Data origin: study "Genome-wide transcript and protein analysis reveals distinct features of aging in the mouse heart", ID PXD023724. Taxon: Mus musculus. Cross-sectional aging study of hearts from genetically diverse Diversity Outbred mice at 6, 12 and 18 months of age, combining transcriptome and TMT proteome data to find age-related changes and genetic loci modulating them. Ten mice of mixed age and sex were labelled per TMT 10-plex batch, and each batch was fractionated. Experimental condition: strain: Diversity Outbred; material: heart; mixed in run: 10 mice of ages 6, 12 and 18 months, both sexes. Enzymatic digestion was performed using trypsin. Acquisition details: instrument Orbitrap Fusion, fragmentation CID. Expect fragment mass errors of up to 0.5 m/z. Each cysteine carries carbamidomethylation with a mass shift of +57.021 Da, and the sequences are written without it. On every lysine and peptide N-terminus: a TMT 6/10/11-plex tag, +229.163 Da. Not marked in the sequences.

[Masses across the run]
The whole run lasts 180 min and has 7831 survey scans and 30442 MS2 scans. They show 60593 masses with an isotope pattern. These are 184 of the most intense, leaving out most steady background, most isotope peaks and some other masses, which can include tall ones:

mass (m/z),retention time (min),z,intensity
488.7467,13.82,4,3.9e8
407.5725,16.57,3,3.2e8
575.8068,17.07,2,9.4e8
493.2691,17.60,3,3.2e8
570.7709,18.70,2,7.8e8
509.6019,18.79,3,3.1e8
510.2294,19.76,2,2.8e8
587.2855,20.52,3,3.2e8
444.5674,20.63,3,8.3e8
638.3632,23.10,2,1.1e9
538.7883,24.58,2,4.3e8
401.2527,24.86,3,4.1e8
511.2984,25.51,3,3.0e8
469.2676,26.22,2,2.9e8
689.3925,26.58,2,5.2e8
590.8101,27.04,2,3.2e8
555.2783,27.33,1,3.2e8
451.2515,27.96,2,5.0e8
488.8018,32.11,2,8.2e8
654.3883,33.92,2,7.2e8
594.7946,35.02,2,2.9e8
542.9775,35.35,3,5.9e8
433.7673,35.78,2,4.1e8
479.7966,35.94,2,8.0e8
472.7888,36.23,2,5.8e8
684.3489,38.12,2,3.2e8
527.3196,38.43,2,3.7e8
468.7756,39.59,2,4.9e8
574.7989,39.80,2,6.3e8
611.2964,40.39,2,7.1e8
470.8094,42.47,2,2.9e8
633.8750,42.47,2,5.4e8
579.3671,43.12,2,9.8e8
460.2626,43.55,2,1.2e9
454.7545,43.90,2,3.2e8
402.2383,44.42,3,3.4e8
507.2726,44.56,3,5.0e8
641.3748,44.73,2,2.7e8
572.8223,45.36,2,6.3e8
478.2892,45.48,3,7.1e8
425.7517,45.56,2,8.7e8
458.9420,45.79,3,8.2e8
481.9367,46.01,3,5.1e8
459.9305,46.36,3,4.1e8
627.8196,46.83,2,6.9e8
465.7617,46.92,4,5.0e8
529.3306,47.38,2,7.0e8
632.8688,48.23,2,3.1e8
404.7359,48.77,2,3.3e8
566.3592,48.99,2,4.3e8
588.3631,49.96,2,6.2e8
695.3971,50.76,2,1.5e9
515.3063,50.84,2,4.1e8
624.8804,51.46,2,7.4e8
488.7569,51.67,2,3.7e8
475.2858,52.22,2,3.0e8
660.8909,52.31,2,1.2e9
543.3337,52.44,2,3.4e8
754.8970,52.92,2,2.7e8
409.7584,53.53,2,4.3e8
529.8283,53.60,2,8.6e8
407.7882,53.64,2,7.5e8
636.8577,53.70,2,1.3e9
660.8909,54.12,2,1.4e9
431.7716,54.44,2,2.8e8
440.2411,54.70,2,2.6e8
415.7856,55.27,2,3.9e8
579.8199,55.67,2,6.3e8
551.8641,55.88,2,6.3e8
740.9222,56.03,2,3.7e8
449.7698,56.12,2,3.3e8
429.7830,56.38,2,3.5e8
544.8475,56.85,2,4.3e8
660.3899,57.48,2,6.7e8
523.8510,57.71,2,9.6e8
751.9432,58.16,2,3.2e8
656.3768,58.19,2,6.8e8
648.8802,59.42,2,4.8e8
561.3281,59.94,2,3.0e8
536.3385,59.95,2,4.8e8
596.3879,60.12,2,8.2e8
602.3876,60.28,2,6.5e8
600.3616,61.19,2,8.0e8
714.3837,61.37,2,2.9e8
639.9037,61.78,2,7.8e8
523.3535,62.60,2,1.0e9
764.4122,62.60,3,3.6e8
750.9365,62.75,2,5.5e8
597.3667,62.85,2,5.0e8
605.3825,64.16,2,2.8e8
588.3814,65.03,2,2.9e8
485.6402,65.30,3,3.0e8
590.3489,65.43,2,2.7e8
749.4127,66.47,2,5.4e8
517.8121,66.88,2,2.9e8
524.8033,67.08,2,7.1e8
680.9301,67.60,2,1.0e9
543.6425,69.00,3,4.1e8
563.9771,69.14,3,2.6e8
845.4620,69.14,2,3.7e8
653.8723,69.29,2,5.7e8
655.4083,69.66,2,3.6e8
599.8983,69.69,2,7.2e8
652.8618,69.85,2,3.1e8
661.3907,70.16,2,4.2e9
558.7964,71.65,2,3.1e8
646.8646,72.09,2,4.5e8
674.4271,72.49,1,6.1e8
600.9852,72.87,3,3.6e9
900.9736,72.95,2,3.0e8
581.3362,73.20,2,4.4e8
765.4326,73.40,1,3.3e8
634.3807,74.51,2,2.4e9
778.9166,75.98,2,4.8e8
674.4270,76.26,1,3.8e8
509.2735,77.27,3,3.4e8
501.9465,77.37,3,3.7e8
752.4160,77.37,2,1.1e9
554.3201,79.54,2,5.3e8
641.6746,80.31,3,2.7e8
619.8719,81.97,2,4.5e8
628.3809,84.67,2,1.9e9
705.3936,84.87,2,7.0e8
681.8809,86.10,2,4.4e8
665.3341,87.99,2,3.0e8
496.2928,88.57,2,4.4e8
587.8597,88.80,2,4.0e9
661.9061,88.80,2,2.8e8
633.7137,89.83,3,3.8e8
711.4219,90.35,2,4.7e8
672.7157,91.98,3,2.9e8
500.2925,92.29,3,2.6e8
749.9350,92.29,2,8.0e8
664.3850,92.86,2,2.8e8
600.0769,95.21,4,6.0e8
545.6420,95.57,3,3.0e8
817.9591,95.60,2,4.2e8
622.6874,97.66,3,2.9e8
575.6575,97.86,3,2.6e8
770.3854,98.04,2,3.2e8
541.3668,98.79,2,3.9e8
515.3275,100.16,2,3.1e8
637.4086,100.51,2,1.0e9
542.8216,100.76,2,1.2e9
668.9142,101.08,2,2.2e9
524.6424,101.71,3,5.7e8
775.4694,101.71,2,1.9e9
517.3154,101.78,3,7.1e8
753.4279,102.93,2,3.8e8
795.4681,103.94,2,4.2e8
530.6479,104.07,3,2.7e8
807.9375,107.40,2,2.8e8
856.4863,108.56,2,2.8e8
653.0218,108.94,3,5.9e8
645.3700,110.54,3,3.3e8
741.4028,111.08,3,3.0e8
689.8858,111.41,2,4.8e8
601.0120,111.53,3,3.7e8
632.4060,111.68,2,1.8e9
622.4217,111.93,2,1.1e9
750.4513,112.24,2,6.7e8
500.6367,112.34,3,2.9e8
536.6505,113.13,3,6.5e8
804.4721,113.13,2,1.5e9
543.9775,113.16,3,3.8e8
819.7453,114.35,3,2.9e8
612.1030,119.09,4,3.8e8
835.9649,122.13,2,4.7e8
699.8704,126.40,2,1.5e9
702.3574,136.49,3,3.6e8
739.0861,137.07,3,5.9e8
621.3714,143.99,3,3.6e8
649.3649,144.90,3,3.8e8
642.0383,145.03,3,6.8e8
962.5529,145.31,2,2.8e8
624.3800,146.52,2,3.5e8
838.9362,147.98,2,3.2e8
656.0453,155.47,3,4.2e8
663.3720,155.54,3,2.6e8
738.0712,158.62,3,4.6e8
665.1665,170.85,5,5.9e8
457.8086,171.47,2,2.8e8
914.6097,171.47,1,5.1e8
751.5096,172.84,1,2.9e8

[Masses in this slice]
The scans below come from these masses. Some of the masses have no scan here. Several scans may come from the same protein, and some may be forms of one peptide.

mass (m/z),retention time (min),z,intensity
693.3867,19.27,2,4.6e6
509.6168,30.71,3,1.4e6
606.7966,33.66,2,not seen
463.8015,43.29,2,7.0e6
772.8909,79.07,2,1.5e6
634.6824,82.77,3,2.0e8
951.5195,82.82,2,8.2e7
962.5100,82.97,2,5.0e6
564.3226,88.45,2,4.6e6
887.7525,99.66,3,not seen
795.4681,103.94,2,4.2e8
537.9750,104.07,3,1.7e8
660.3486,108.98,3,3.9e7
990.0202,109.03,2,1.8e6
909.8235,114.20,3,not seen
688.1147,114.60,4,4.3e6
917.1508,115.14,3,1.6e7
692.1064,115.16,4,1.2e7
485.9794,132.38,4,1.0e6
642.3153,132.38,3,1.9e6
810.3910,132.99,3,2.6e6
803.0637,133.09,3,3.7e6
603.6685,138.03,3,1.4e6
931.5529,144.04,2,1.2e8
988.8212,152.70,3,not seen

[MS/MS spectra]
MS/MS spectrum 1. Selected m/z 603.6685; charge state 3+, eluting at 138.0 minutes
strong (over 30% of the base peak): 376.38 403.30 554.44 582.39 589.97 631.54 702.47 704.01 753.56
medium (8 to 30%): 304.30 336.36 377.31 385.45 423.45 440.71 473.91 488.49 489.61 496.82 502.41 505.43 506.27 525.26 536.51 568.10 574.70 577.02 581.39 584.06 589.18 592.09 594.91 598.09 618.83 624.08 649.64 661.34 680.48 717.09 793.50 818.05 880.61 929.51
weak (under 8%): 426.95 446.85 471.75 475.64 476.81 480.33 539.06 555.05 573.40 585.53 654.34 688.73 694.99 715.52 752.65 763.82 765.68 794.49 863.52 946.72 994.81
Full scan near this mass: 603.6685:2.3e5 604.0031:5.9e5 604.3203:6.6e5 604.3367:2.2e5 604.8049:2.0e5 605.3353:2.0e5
Ions assigned: 554.44 -> b8++, 702.47 -> y6+, 589.97 -> b9++, 704.01 -> b11++, 753.56 -> b12++, 403.30 -> y3+, 631.54 -> y5+, 680.48 -> b4+, 793.50 -> b5+, 502.41 -> y4+, 818.05 -> b13++, 581.39 -> b3+, 880.61 -> b6+, 304.30 -> y2+, 598.09 -> p-H2O+++, 929.51 -> y8+, 794.49 -> b5+ isotope, 694.99 -> b11-H2O++
Peptide: STYVLSNLAEVVER
How sure: high, 99%
From: F-box only protein 22 (Fbxo22, Q78JE5)

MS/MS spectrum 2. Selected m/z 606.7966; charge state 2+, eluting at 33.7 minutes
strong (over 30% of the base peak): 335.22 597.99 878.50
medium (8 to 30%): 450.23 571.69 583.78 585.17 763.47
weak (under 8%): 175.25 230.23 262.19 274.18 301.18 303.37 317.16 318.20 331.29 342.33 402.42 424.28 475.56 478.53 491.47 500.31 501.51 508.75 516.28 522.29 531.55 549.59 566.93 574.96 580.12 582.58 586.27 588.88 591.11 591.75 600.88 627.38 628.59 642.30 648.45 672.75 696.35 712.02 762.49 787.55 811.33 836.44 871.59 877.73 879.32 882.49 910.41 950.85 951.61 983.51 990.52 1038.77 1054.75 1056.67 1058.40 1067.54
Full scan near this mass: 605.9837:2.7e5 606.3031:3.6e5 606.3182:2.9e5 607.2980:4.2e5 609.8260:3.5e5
Ions assigned: 878.50 -> b6+, 335.22 -> y2+, 597.99 -> p-H2O++, 763.47 -> b5+, 450.23 -> y3+, 879.32 -> b6+ isotope, 402.42 -> b2+, 318.20 -> y2-NH3+, 882.49 -> y7+, 501.51 -> b3+, 648.45 -> b4+, 811.33 -> y6+, 303.37 -> a1+
Peptide: TAVFDDCR
How sure: high, 99%
From: Syntaxin-binding protein 3 (Stxbp3, Q60770)

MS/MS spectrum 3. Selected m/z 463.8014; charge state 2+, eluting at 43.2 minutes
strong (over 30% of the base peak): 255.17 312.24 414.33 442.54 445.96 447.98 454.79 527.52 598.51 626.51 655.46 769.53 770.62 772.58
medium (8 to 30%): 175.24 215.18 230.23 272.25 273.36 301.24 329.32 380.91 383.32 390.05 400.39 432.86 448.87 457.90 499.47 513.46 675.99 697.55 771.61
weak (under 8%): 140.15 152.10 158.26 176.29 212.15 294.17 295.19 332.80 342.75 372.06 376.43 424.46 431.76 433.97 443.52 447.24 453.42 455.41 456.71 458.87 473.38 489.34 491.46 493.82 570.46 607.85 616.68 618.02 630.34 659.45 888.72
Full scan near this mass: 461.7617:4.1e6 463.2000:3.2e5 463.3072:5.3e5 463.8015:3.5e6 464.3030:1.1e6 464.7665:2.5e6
Ions assigned: 655.46 -> b5+, 598.51 -> b4+, 527.52 -> b3+, 414.33 -> b2+, 454.79 -> p-H2O++, 312.24 -> y3-NH3+, 626.51 -> y6+, 301.24 -> b1+, 175.24 -> y1+, 383.32 -> y4-NH3+, 513.46 -> y5+, 400.39 -> y4+, 329.32 -> y3+, 499.47 -> a3+, 273.36 -> a1+, 272.25 -> y2+, 158.26 -> y1-NH3+
Peptide: ALLAGPR
How sure: high, 99%
From: Natriuretic peptides A (Nppa, P05125)

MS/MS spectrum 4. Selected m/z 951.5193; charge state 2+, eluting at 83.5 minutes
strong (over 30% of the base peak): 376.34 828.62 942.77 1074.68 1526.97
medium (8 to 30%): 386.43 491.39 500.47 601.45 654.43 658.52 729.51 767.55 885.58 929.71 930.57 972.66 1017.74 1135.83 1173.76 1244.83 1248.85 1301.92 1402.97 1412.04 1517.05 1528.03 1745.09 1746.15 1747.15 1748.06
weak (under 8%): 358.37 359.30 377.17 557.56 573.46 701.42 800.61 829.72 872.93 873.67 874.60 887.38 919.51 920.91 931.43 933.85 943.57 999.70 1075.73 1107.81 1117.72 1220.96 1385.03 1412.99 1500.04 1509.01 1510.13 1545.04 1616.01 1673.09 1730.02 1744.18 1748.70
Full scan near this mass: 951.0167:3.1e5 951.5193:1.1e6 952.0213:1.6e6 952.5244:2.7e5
Ions assigned: 1526.97 -> b13+, 376.34 -> y1+, 1074.68 -> y7+, 942.77 -> p-H2O++, 828.62 -> b7+, 729.51 -> b6+, 654.43 -> y3+, 1248.85 -> b11+, 930.57 -> y5+, 1173.76 -> y8+, 1301.92 -> y10+, 1517.05 -> y12+, 767.55 -> y4+, 1528.03 -> b13+ isotope, 885.58 -> b8+, 658.52 -> b5+, 1135.83 -> b10+, 972.66 -> b9+, 1402.97 -> y11+, 1017.74 -> y6+, 601.45 -> b4+, 491.39 -> y2+, 1244.83 -> y9+, 1412.04 -> b12+, 500.47 -> b3+, 386.43 -> b2+, 800.61 -> a7+, 1117.72 -> b10-H2O+, 573.46 -> a4+, 377.17 -> y1+ isotope, 829.72 -> b7+ isotope, 1107.81 -> a10+, 1509.01 -> b13-H2O+, 1616.01 -> y13+, 1075.73 -> y7+ isotope, 931.43 -> y5+ isotope, 1510.13 -> b13-H2O+ isotope, 1412.99 -> b12+ isotope, 999.70 -> y6-H2O+
Peptide: GVNTGAVGSYIYDK
How sure: high, 99%
From: Cysteine-rich protein 2 (Crip2, Q9DCT8)

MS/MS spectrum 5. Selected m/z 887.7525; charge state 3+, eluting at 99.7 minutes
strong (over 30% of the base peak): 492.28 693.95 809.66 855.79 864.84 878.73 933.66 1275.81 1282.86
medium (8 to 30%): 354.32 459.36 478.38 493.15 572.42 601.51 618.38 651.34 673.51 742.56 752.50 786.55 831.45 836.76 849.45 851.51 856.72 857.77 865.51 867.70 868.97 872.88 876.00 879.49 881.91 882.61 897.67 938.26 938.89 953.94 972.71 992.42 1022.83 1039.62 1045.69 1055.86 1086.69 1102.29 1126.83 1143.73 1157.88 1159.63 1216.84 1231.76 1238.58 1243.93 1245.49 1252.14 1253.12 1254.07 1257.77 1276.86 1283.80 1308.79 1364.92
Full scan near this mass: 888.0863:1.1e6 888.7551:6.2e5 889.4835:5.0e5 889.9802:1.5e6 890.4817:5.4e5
Ions assigned: 693.95 -> y10++, 1275.81 -> b9+, 1276.86 -> b9+ isotope, 786.55 -> b5+, 1022.83 -> b16++, 972.71 -> b6+, 1143.73 -> b18++ or b8-NH3+, 459.36 -> b2+, 673.51 -> b4+, 1257.77 -> b9-H2O+, 1045.69 -> y16++ or a7+, 1086.69 -> b17++, 938.89 -> y14++, 1102.29 -> y17++, 601.51 -> y3-NH3+, 618.38 -> y3+, 572.42 -> b3+, 882.61 -> b14++
Peptide: DNLTLWTSDMQGDGEEQNK + a sodium ion in place of a proton (+21.982 Da) (site open)
How sure: low, 40%
From: 14-3-3 protein epsilon (Ywhae, P62259), if the peptide is right

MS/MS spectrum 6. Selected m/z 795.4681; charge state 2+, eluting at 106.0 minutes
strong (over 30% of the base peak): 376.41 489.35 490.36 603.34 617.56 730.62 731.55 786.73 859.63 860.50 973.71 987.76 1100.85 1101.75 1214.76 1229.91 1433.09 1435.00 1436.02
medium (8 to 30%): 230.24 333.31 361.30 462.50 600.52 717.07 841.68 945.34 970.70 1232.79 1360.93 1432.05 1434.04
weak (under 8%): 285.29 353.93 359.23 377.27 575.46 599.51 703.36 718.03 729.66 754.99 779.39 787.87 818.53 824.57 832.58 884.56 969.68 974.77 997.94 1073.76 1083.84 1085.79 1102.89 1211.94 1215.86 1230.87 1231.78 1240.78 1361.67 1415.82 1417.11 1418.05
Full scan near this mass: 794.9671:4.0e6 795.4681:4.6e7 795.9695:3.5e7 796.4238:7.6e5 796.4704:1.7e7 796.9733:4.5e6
Ions assigned: 860.50 -> b5+, 1100.85 -> y7+, 490.36 -> b2+, 987.76 -> y6+, 973.71 -> b6+, 376.41 -> y1+, 1214.76 -> b8+, 730.62 -> y4+, 786.73 -> p-H2O++, 617.56 -> y3+, 489.35 -> y2+, 1229.91 -> y8+, 859.63 -> y5+, 603.34 -> b3+, 361.30 -> b1+, 600.52 -> y3-NH3+, 970.70 -> y6-NH3+, 841.68 -> y5-H2O+, 462.50 -> a2+, 333.31 -> a1+, 575.46 -> a3+, 599.51 -> y3-H2O+, 974.77 -> b6+ isotope, 1215.86 -> b8+ isotope, 832.58 -> a5+, 1211.94 -> y8-H2O+, 969.68 -> y6-H2O+, 1230.87 -> y8+ isotope, 1073.76 -> a7+, 377.27 -> y1+ isotope
Peptide: MEIQEIQLK
How sure: low, 60%
Could also be: MELQEIQLK [low, 40%]
The I/L forms fit the peaks equally well.
From: Tropomyosin alpha-1 chain (Tpm1, P58771) (or a close relative)

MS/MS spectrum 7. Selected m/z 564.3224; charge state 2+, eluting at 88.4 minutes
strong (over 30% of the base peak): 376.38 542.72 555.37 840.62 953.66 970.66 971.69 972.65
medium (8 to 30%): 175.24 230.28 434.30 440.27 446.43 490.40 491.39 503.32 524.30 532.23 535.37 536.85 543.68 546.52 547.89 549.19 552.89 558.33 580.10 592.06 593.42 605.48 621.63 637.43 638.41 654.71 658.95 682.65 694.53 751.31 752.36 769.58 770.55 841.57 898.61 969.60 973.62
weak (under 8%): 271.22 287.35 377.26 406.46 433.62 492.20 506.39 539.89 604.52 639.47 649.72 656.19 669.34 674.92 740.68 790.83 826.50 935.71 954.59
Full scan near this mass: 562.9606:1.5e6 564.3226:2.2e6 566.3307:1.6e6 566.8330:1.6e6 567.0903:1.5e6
Ions assigned: 840.62 -> b6+, 555.37 -> p-H2O++, 953.66 -> b7+, 769.58 -> b5+, 434.30 -> b2+, 175.24 -> y1+, 694.53 -> y6+, 841.57 -> y7+, 593.42 -> y5+, 446.43 -> y4+, 535.37 -> b3+, 770.55 -> b5+ isotope, 954.59 -> b7+ isotope, 271.22 -> y2-NH3+, 287.35 -> b1+, 406.46 -> a2+, 935.71 -> b7-H2O+
Peptide: GFTFSALR
How sure: high, 99%
From: Transmembrane protein 135 (Tmem135, Q9CYV5)

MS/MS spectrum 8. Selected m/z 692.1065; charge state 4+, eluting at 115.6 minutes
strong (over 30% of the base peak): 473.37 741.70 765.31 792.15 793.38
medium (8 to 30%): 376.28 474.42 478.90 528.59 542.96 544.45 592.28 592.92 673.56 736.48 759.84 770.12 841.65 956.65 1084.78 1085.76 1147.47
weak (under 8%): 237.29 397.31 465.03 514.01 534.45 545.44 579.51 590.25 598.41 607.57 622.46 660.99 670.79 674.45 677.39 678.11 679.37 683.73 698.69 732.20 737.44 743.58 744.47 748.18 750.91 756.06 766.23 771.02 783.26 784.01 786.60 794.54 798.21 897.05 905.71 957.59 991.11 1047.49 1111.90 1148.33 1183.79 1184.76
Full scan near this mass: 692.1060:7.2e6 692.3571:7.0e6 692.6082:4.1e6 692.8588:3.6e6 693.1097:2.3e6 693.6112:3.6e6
Ions assigned: none made
Peptide: no peptide assigned

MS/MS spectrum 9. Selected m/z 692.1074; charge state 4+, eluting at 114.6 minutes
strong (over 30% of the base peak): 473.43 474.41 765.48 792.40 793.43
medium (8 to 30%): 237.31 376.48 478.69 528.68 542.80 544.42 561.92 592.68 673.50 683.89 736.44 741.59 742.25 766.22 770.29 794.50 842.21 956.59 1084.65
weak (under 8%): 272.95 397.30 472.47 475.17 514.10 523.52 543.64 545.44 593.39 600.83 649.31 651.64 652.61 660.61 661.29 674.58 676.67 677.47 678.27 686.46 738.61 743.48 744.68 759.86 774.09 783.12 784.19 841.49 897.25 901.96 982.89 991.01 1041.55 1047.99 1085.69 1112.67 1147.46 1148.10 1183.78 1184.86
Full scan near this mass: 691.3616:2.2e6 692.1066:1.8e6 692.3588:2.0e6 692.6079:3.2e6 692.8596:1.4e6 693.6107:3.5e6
Ions assigned: 792.40 -> y13++, 473.43 -> y2+, 765.48 -> a5+, 474.41 -> y2+ isotope, 592.68 -> b8++, 544.42 -> y3+, 1084.65 -> b7+, 376.48 -> y1+, 237.31 -> y2++, 956.59 -> b6+, 736.44 -> b4+, 1183.78 -> b8+, 545.44 -> y3+ isotope, 1184.86 -> b8+ isotope, 841.49 -> y14++, 1085.69 -> b7+ isotope
Peptide: LYTEGYQVPPGATYTAIEAPK, carrying a potassium ion in place of a proton (+37.956 Da) at an undetermined site
How sure: low, 40%
From: NADH dehydrogenase [ubiquinone] iron-sulfur protein 2, mitochondrial (Ndufs2, Q91WD5), if the peptide is right

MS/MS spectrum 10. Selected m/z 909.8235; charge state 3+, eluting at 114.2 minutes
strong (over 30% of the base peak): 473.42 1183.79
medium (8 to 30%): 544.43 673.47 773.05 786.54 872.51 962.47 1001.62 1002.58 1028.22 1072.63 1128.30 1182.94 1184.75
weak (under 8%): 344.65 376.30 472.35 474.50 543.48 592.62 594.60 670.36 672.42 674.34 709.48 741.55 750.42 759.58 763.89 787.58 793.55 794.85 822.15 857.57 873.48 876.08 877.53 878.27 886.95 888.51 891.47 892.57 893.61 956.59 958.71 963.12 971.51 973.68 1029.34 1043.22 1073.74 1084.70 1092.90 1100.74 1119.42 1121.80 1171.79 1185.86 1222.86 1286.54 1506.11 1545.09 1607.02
Ions assigned: 1183.79 -> b8+, 473.42 -> y2+, 1128.30 -> b19++, 773.05 -> y13++, 544.43 -> y3+, 1184.75 -> b8+ isotope, 673.47 -> y4+, 1028.22 -> b17++, 962.47 -> b16-H2O++, 786.54 -> y5+, 1092.90 -> b18++, 376.30 -> y1+, 1084.70 -> b7+, 474.50 -> y2+ isotope, 956.59 -> b6+, 1222.86 -> y9+, 958.71 -> y7+, 793.55 -> b5+, 971.51 -> b16++, 857.57 -> y6+, 674.34 -> y4+ isotope, 1121.80 -> y8+, 787.58 -> y5+ isotope
Peptide: LYTEGYQVPPGATYTAIEAPK
How sure: high, 99%
From: NADH dehydrogenase [ubiquinone] iron-sulfur protein 2, mitochondrial (Ndufs2, Q91WD5)

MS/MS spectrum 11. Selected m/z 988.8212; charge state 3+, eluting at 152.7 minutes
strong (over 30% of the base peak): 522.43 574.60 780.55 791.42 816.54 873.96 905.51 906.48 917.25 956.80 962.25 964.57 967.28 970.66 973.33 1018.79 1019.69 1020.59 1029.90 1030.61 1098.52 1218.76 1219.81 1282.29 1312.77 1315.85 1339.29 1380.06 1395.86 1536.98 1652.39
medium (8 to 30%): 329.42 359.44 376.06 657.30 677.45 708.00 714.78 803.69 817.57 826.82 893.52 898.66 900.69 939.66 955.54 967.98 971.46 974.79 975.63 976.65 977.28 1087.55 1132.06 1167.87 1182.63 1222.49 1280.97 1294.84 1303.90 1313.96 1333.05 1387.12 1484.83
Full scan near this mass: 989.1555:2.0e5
Ions assigned: 905.51 -> y7+, 1018.79 -> y8+, 1218.76 -> y10+, 1312.77 -> b9+, 964.57 -> b15-H2O++, 1219.81 -> y10+ isotope, 816.54 -> b12++, 791.42 -> y6+, 917.25 -> b14++, 1019.69 -> y8+ isotope, 1029.90 -> b16++, 1098.52 -> y18++, 1282.29 -> b20++, 1536.98 -> y13+, 906.48 -> y7+ isotope, 1313.96 -> b9+ isotope, 1484.83 -> b11+, 714.78 -> b10++, 677.45 -> y5+, 826.82 -> y14++, 898.66 -> b6-NH3+, 1182.63 -> y20-H2O++
Peptide: SHQVSFSYFN(+0.98)GFNSLLNNM(+15.99)ELIR at M+1
How sure: low, 60%
Could also be: SHQ(+0.98)VSFSYFNGFNSLLNNM(+15.99)ELIR at M+1 [very low, 5%]
From: Electrogenic aspartate/glutamate antiporter SLC25A13, mitochondrial (Slc25a13, Q9QXX4), if the peptide is right

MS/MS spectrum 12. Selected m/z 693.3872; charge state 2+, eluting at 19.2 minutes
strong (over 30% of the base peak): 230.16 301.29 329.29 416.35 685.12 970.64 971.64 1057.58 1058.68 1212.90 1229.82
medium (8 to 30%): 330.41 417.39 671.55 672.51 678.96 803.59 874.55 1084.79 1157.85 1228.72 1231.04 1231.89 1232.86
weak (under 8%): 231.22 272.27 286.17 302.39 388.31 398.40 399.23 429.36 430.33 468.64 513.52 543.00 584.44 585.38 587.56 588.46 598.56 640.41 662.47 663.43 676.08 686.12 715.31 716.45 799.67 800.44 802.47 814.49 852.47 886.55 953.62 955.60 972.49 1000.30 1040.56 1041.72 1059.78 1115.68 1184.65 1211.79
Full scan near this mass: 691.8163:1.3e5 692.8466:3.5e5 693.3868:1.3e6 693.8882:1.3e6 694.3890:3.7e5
Ions assigned: 970.64 -> y9+ or b8+, 416.35 -> y3+ or b2+, 329.29 -> b1+, 1057.58 -> y10+, 301.29 -> a1+, 671.55 -> b5+, 584.44 -> b4+, 1211.79 -> b10+, 802.47 -> y7+, 286.17 -> y2-NH3+, 1040.56 -> y10-NH3+, 513.52 -> b3+, 388.31 -> a2+, 799.67 -> b6+, 1041.72 -> y10-NH3+ isotope
Peptide: VSPASQGNLQR
How sure: high, 99%
From: Protein transport protein Sec31B (Sec31b, Q3TZ89)

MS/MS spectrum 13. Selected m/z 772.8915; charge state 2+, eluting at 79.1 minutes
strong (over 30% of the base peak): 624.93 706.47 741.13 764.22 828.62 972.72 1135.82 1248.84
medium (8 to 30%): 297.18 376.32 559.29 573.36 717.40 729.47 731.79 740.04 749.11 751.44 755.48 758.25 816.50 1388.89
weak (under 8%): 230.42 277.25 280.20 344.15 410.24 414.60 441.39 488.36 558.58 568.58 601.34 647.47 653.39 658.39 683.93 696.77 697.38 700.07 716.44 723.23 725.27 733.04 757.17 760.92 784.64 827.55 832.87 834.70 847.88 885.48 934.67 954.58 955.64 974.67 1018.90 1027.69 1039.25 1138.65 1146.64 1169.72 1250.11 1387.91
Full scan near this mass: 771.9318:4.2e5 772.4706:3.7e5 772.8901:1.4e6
Against scan 4, this peptide measures about 357.26 Da lighter. Recurring here: that scan's b4+, b5+, b6+, b7+, b8+, b9+, b10+ and b11+. Shifted by that mass: that scan's y3+ to 297.18 (y2+ here), y4+ to 410.24 (y3+ here), y5+ to 573.36 (y4+ here), y7+ to 717.40 (y6+ here), y8+ to 816.50 (y7+ here).
Ions assigned: 764.22 -> p-H2O++, 828.62 -> b7+, 1248.84 -> b11+, 1135.82 -> b10+, 972.72 -> b9+, 297.18 -> y2+, 816.50 -> y7+, 717.40 -> y6+, 729.47 -> b6+, 573.36 -> y4+, 410.24 -> y3+, 885.48 -> b8+, 601.34 -> b4+, 954.58 -> b9-H2O+, 658.39 -> b5+, 280.20 -> y2-NH3+, 1027.69 -> y10-H2O+
Peptide: GVNTGAVGSYIYD
How sure: high, 99%
From: Cysteine-rich protein 2 (Crip2, Q9DCT8)

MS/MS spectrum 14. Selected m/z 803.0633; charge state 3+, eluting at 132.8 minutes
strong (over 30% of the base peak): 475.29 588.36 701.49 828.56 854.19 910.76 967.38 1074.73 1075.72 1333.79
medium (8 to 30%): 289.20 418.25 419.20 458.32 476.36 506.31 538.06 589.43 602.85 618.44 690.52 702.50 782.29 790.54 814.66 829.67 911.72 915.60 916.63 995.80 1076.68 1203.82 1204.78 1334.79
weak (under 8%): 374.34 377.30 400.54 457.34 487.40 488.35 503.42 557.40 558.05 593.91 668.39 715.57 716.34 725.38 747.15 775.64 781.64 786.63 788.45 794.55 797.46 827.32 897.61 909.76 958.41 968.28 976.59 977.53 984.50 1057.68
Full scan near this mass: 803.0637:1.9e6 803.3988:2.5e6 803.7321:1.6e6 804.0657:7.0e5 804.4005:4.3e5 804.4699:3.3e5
Ions assigned: 967.38 -> b14++, 475.29 -> y4+, 910.76 -> b13++, 1074.73 -> y9+, 828.56 -> b5+, 588.36 -> y5+, 854.19 -> b12++, 1333.79 -> b9+, 701.49 -> y6+, 538.06 -> y9++, 1334.79 -> b9+ isotope, 418.25 -> y3+, 829.67 -> b5+ isotope, 915.60 -> b6+, 618.44 -> b3+, 476.36 -> y4+ isotope, 289.20 -> y2+, 995.80 -> b15++, 1204.78 -> b8+, 790.54 -> y13++, 814.66 -> y7+, 916.63 -> b6+ isotope, 702.50 -> y6+ isotope, 1203.82 -> y10+, 458.32 -> y4-NH3+ or b6++, 589.43 -> y5+ isotope, 715.57 -> b4+, 457.34 -> y4-H2O+, 503.42 -> b2+, 747.15 -> y12++, 897.61 -> b6-H2O+, 977.53 -> y8+, 788.45 -> b11-H2O++, 781.64 -> y13-H2O++
Peptide: CIDPISCEEPYLLIGENR
How sure: high, 99%
From: Fibulin-5 (Fbln5, Q9WVH9)

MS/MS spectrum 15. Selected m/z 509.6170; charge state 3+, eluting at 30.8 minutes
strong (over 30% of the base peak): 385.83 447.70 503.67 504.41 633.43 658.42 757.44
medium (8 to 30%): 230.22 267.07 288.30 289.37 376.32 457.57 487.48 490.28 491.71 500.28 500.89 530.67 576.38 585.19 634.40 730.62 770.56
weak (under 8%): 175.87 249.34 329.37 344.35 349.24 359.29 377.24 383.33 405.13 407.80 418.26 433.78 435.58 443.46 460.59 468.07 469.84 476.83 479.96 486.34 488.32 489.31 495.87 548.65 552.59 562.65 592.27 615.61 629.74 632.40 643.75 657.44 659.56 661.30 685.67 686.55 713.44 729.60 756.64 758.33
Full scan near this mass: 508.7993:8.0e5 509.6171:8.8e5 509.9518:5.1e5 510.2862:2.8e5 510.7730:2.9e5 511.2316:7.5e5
Ions assigned: 757.44 -> b5+, 633.43 -> y3+, 504.41 -> y2+, 658.42 -> b4+, 503.67 -> p-H2O+++, 447.70 -> b6++, 385.83 -> y4++, 376.32 -> y1+, 490.28 -> b2+, 585.19 -> y8++, 634.40 -> y3+ isotope, 770.56 -> y4+, 758.33 -> b5+ isotope, 486.34 -> y2-H2O+, 659.56 -> b4+ isotope, 377.24 -> y1+ isotope
Peptide: EMPAVHEQK
How sure: high, 99%
From: Triadin (Trdn, E9Q9K5)

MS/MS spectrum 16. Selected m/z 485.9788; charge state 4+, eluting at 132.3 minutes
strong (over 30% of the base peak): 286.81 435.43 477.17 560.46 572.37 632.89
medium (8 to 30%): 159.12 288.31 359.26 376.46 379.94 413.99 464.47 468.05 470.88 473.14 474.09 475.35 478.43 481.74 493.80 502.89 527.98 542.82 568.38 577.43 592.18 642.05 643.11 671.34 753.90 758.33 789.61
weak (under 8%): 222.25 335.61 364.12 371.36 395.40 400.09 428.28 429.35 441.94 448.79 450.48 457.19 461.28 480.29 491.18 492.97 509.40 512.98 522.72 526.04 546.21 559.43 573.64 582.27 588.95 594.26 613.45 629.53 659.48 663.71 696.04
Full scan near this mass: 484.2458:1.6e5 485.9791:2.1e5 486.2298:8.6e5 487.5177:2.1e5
Ions assigned: 435.43 -> y3+, 632.89 -> y9-H2O++, 560.46 -> b3+, 572.37 -> y4+, 286.81 -> y6+++ or y4++, 493.80 -> y7++, 642.05 -> y9++, 478.43 -> b6++, 359.26 -> b1+, 542.82 -> b7++, 288.31 -> y2+, 481.74 -> p-H2O++++, 159.12 -> Imm-W, 753.90 -> b10++, 568.38 -> y8-H2O++, 577.43 -> y8++, 659.48 -> b4+
Peptide: ESNVEEEVWHFLR with a calcium ion in place of two protons (+37.947 Da) (unlocalised)
How sure: fairly high, 90%
From: Inorganic pyrophosphatase 2, mitochondrial (Ppa2, Q91VM9)

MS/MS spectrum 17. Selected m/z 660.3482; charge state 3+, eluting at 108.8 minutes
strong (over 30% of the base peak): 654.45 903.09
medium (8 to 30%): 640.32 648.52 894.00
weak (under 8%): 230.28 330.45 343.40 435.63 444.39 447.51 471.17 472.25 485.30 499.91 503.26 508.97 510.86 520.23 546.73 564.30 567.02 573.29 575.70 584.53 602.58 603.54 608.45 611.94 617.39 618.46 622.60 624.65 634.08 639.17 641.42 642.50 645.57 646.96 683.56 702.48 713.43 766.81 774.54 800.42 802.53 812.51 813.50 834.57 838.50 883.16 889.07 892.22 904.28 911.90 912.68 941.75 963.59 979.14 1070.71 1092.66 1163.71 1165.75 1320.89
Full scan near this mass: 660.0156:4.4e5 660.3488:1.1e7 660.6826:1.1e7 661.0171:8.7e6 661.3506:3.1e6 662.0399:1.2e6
Ions assigned: 654.45 -> p-H2O+++, 903.09 -> b13++, 894.00 -> b13-H2O++, 648.52 -> y10++, 503.26 -> y4+, 812.51 -> b5+, 838.50 -> b12++, 444.39 -> y7++, 1320.89 -> b9+, 941.75 -> b6+, 1092.66 -> b7+, 330.45 -> y5++, 343.40 -> b1+, 485.30 -> y4-H2O+, 813.50 -> b5+ isotope
Peptide: IQLVEEELDRAQER with a sodium ion in place of a proton (+21.982 Da); the site is not settled
How sure: fairly high, 90%
From: Tropomyosin alpha-1 chain (Tpm1, P58771) (or a close relative)

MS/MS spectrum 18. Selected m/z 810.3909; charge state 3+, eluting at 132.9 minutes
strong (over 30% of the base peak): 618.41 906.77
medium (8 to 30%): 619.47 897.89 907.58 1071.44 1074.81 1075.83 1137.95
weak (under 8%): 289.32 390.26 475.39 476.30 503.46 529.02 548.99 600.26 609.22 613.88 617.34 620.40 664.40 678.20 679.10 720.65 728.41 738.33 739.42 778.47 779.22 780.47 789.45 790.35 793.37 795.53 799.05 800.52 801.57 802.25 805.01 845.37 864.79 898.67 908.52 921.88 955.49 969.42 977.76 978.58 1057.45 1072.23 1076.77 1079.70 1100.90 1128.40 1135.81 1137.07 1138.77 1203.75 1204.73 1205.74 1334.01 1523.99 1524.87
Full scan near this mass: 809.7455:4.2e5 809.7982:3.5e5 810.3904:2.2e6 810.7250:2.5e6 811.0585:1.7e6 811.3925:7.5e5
Against scan 14, this peptide measures about 21.98 Da heavier. Recurring here: that scan's b2+, b3+, y2+, y8+, y9+ and y10+. Moved by the same mass, divided by the ion's charge: that scan's y13++ to 801.57.
Ions assigned: 906.77 -> y15++, 618.41 -> b3+, 619.47 -> b3+ isotope, 1071.44 -> b16++, 1074.81 -> y9+, 1075.83 -> y9+ isotope, 897.89 -> y15-H2O++ or y15-NH3++, 678.20 -> y11++, 289.32 -> y2+, 801.57 -> y13++, 1128.40 -> b17++, 390.26 -> b1+, 1203.75 -> y10+, 503.46 -> b2+, 977.76 -> y8+
Peptide: CIDPISCEEPYLLIGENR and a sodium ion in place of a proton (+21.982 Da), position not fixed by the fragments
How sure: fairly high, 90%
From: Fibulin-5 (Fbln5, Q9WVH9)

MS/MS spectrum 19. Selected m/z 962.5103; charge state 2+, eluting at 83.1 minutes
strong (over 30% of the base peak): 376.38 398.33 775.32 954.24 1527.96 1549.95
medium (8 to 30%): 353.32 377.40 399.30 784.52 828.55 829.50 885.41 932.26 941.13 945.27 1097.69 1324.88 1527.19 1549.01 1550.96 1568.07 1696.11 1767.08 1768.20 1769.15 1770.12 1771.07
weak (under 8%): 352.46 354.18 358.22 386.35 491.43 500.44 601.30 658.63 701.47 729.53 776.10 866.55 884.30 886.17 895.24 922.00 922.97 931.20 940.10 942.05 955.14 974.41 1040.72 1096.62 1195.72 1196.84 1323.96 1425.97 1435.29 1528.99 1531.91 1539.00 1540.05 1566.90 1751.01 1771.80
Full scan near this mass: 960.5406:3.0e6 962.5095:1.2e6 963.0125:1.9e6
Compared with scan 4, this peptide measures about 21.98 Da heavier. Recurring here: that scan's b2+, b3+, b4+, b6+, b7+, b8+ and y1+. Moved by the same mass: that scan's b13+ to 1549.01, y7+ to 1096.62, y8+ to 1195.72, y12+ to 1539.00.
Ions assigned: 376.38 -> y1+, 1549.01 -> b13+, 377.40 -> y1+ isotope, 885.41 -> b8+, 828.55 -> b7+, 500.44 -> b3+, 1096.62 -> y7+, 729.53 -> b6+, 1195.72 -> y8+, 601.30 -> b4+, 386.35 -> b2+, 1196.84 -> y8+ isotope, 1531.91 -> b13-NH3+, 701.47 -> a6+, 1539.00 -> y12+
Peptide: GVNTGAVGSYIYDK with a sodium ion in place of a proton (+21.982 Da); the site is not settled
How sure: fairly high, 90%
From: Cysteine-rich protein 2 (Crip2, Q9DCT8)

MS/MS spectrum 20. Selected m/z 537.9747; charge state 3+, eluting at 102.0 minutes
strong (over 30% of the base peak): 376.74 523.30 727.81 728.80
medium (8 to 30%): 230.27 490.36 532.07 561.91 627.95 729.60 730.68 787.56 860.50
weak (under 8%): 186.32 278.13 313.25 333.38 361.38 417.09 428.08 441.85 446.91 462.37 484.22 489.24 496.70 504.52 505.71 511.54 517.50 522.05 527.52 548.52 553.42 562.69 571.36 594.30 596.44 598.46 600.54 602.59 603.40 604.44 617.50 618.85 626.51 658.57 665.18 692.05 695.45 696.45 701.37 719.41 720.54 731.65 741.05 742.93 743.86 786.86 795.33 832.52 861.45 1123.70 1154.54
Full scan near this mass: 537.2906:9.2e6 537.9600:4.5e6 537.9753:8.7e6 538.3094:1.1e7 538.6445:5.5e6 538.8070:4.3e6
Ions assigned: none made
Peptide: not identified

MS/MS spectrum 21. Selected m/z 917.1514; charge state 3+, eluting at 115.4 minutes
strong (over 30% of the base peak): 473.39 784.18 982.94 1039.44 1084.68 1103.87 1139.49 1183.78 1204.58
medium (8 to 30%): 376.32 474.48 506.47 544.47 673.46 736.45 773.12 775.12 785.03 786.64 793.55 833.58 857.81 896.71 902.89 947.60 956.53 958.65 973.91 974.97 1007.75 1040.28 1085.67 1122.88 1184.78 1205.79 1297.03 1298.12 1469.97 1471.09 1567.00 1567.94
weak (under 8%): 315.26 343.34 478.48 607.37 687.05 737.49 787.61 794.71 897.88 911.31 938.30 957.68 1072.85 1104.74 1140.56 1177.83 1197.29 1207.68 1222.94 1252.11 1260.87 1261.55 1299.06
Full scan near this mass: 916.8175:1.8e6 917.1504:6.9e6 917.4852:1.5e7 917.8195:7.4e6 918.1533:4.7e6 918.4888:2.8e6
Ions assigned: none made
Peptide: not identified

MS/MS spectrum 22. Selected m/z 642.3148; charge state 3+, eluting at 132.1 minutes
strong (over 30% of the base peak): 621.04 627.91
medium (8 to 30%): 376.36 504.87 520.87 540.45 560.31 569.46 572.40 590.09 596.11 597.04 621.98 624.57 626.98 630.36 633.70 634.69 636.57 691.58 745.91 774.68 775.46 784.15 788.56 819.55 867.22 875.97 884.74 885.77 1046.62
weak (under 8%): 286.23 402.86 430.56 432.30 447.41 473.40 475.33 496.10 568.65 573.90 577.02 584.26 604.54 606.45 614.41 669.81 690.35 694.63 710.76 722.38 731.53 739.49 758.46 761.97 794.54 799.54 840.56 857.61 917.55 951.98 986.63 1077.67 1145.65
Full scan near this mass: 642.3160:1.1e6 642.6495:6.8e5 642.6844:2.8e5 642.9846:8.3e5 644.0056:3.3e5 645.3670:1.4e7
Compared with scan 16, this peptide measures about 15.96 Da lighter. Recurring here: that scan's b3+ and y4+. Shifted by that mass, divided by the ion's charge: scan 16's b10++ to 745.91, y8++ to 569.46, y9++ to 633.70.
Ions assigned: 636.57 -> p-H2O+++, 875.97 -> b12++, 745.91 -> b10++, 569.46 -> y8++, 788.56 -> b5+, 633.70 -> y9++, 819.55 -> b11++, 560.31 -> b3+, 784.15 -> y12++, 504.87 -> y7++, 572.40 -> y4+, 857.61 -> y6+, 758.46 -> y5+, 917.55 -> b6+, 584.26 -> b8++
Peptide: ESNVEEEVWHFLR with a sodium ion in place of a proton (+21.982 Da) (unlocalised)
How sure: fairly high, 90%
From: Inorganic pyrophosphatase 2, mitochondrial (Ppa2, Q91VM9)

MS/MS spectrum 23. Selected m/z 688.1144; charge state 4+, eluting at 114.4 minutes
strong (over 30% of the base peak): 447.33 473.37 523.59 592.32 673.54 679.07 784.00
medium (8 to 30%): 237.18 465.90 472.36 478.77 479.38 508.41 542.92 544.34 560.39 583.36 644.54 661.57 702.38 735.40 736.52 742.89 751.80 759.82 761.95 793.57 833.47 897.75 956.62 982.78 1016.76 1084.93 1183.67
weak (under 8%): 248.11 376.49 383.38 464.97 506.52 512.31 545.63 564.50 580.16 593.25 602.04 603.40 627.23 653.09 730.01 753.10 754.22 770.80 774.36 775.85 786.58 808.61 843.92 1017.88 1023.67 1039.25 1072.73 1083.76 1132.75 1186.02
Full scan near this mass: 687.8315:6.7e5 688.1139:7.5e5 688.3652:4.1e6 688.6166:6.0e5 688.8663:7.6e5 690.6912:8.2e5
Ions assigned: none made
Peptide: unidentified

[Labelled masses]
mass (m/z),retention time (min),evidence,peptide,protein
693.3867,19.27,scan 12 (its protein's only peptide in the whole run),VSPASQGNLQR,Sec31b (rests on one peptide)
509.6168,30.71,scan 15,EMPAVHEQK,Trdn
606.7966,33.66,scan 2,TAVFDDCR,Stxbp3
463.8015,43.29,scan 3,ALLAGPR,Nppa
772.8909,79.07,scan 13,GVNTGAVGSYIYD,Crip2
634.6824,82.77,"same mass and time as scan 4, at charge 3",GVNTGAVGSYIYDK,Crip2
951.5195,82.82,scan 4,GVNTGAVGSYIYDK,Crip2
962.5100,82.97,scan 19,"GVNTGAVGSYIYDK, carrying a sodium ion in place of a proton (+21.982 Da) at an undetermined site",Crip2
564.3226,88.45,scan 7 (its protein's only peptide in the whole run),GFTFSALR,Tmem135 (rests on one peptide)
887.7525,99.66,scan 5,DNLTLWTSDMQGDGEEQNK + a sodium ion in place of a proton (+21.982 Da) (site open) (only a guess),"Ywhae, if the peptide is right"
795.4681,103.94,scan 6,MEIQEIQLK (I or L uncertain),Tpm1 (or a close relative)
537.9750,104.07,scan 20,not assigned,-
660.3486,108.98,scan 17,"IQLVEEELDRAQER and a sodium ion in place of a proton (+21.982 Da), position not fixed by the fragments",Tpm1 (or a close relative)
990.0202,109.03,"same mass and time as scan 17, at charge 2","IQLVEEELDRAQER, carrying a sodium ion in place of a proton (+21.982 Da) at an undetermined site",Tpm1 (or a close relative)
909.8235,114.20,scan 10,LYTEGYQVPPGATYTAIEAPK,Ndufs2
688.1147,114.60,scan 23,not assigned,-
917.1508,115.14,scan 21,not assigned,-
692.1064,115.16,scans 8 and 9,LYTEGYQVPPGATYTAIEAPK with a potassium ion in place of a proton (+37.956 Da); the site is not settled (only a guess),"Ndufs2, if the peptide is right"
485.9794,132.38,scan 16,"ESNVEEEVWHFLR, carrying a calcium ion in place of two protons (+37.947 Da) at an undetermined site",Ppa2
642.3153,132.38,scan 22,"ESNVEEEVWHFLR and a sodium ion in place of a proton (+21.982 Da), position not fixed by the fragments",Ppa2
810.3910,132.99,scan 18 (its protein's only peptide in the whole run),"CIDPISCEEPYLLIGENR and a sodium ion in place of a proton (+21.982 Da), position not fixed by the fragments",Fbln5 (rests on one peptide)
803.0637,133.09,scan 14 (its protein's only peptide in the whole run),CIDPISCEEPYLLIGENR,Fbln5 (rests on one peptide)
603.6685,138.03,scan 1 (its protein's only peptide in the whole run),STYVLSNLAEVVER,Fbxo22 (rests on one peptide)
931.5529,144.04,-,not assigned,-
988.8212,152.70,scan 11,SHQVSFSYFN(+0.98)GFNSLLNNM(+15.99)ELIR at M+1 (uncertain),"Slc25a13, if the peptide is right"

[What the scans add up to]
- Scans 4, 13 and 19: 2 peptides of Cysteine-rich protein 2 (Crip2, Q9DCT8). These scans cover residues 187-200 of its 208 residues.
- Scans 6 and 17: 2 peptides of Tropomyosin alpha-1 chain (Tpm1, P58771). These scans cover residues 92-105 and 141-149 of its 284 residues. Each could also come from a close relative.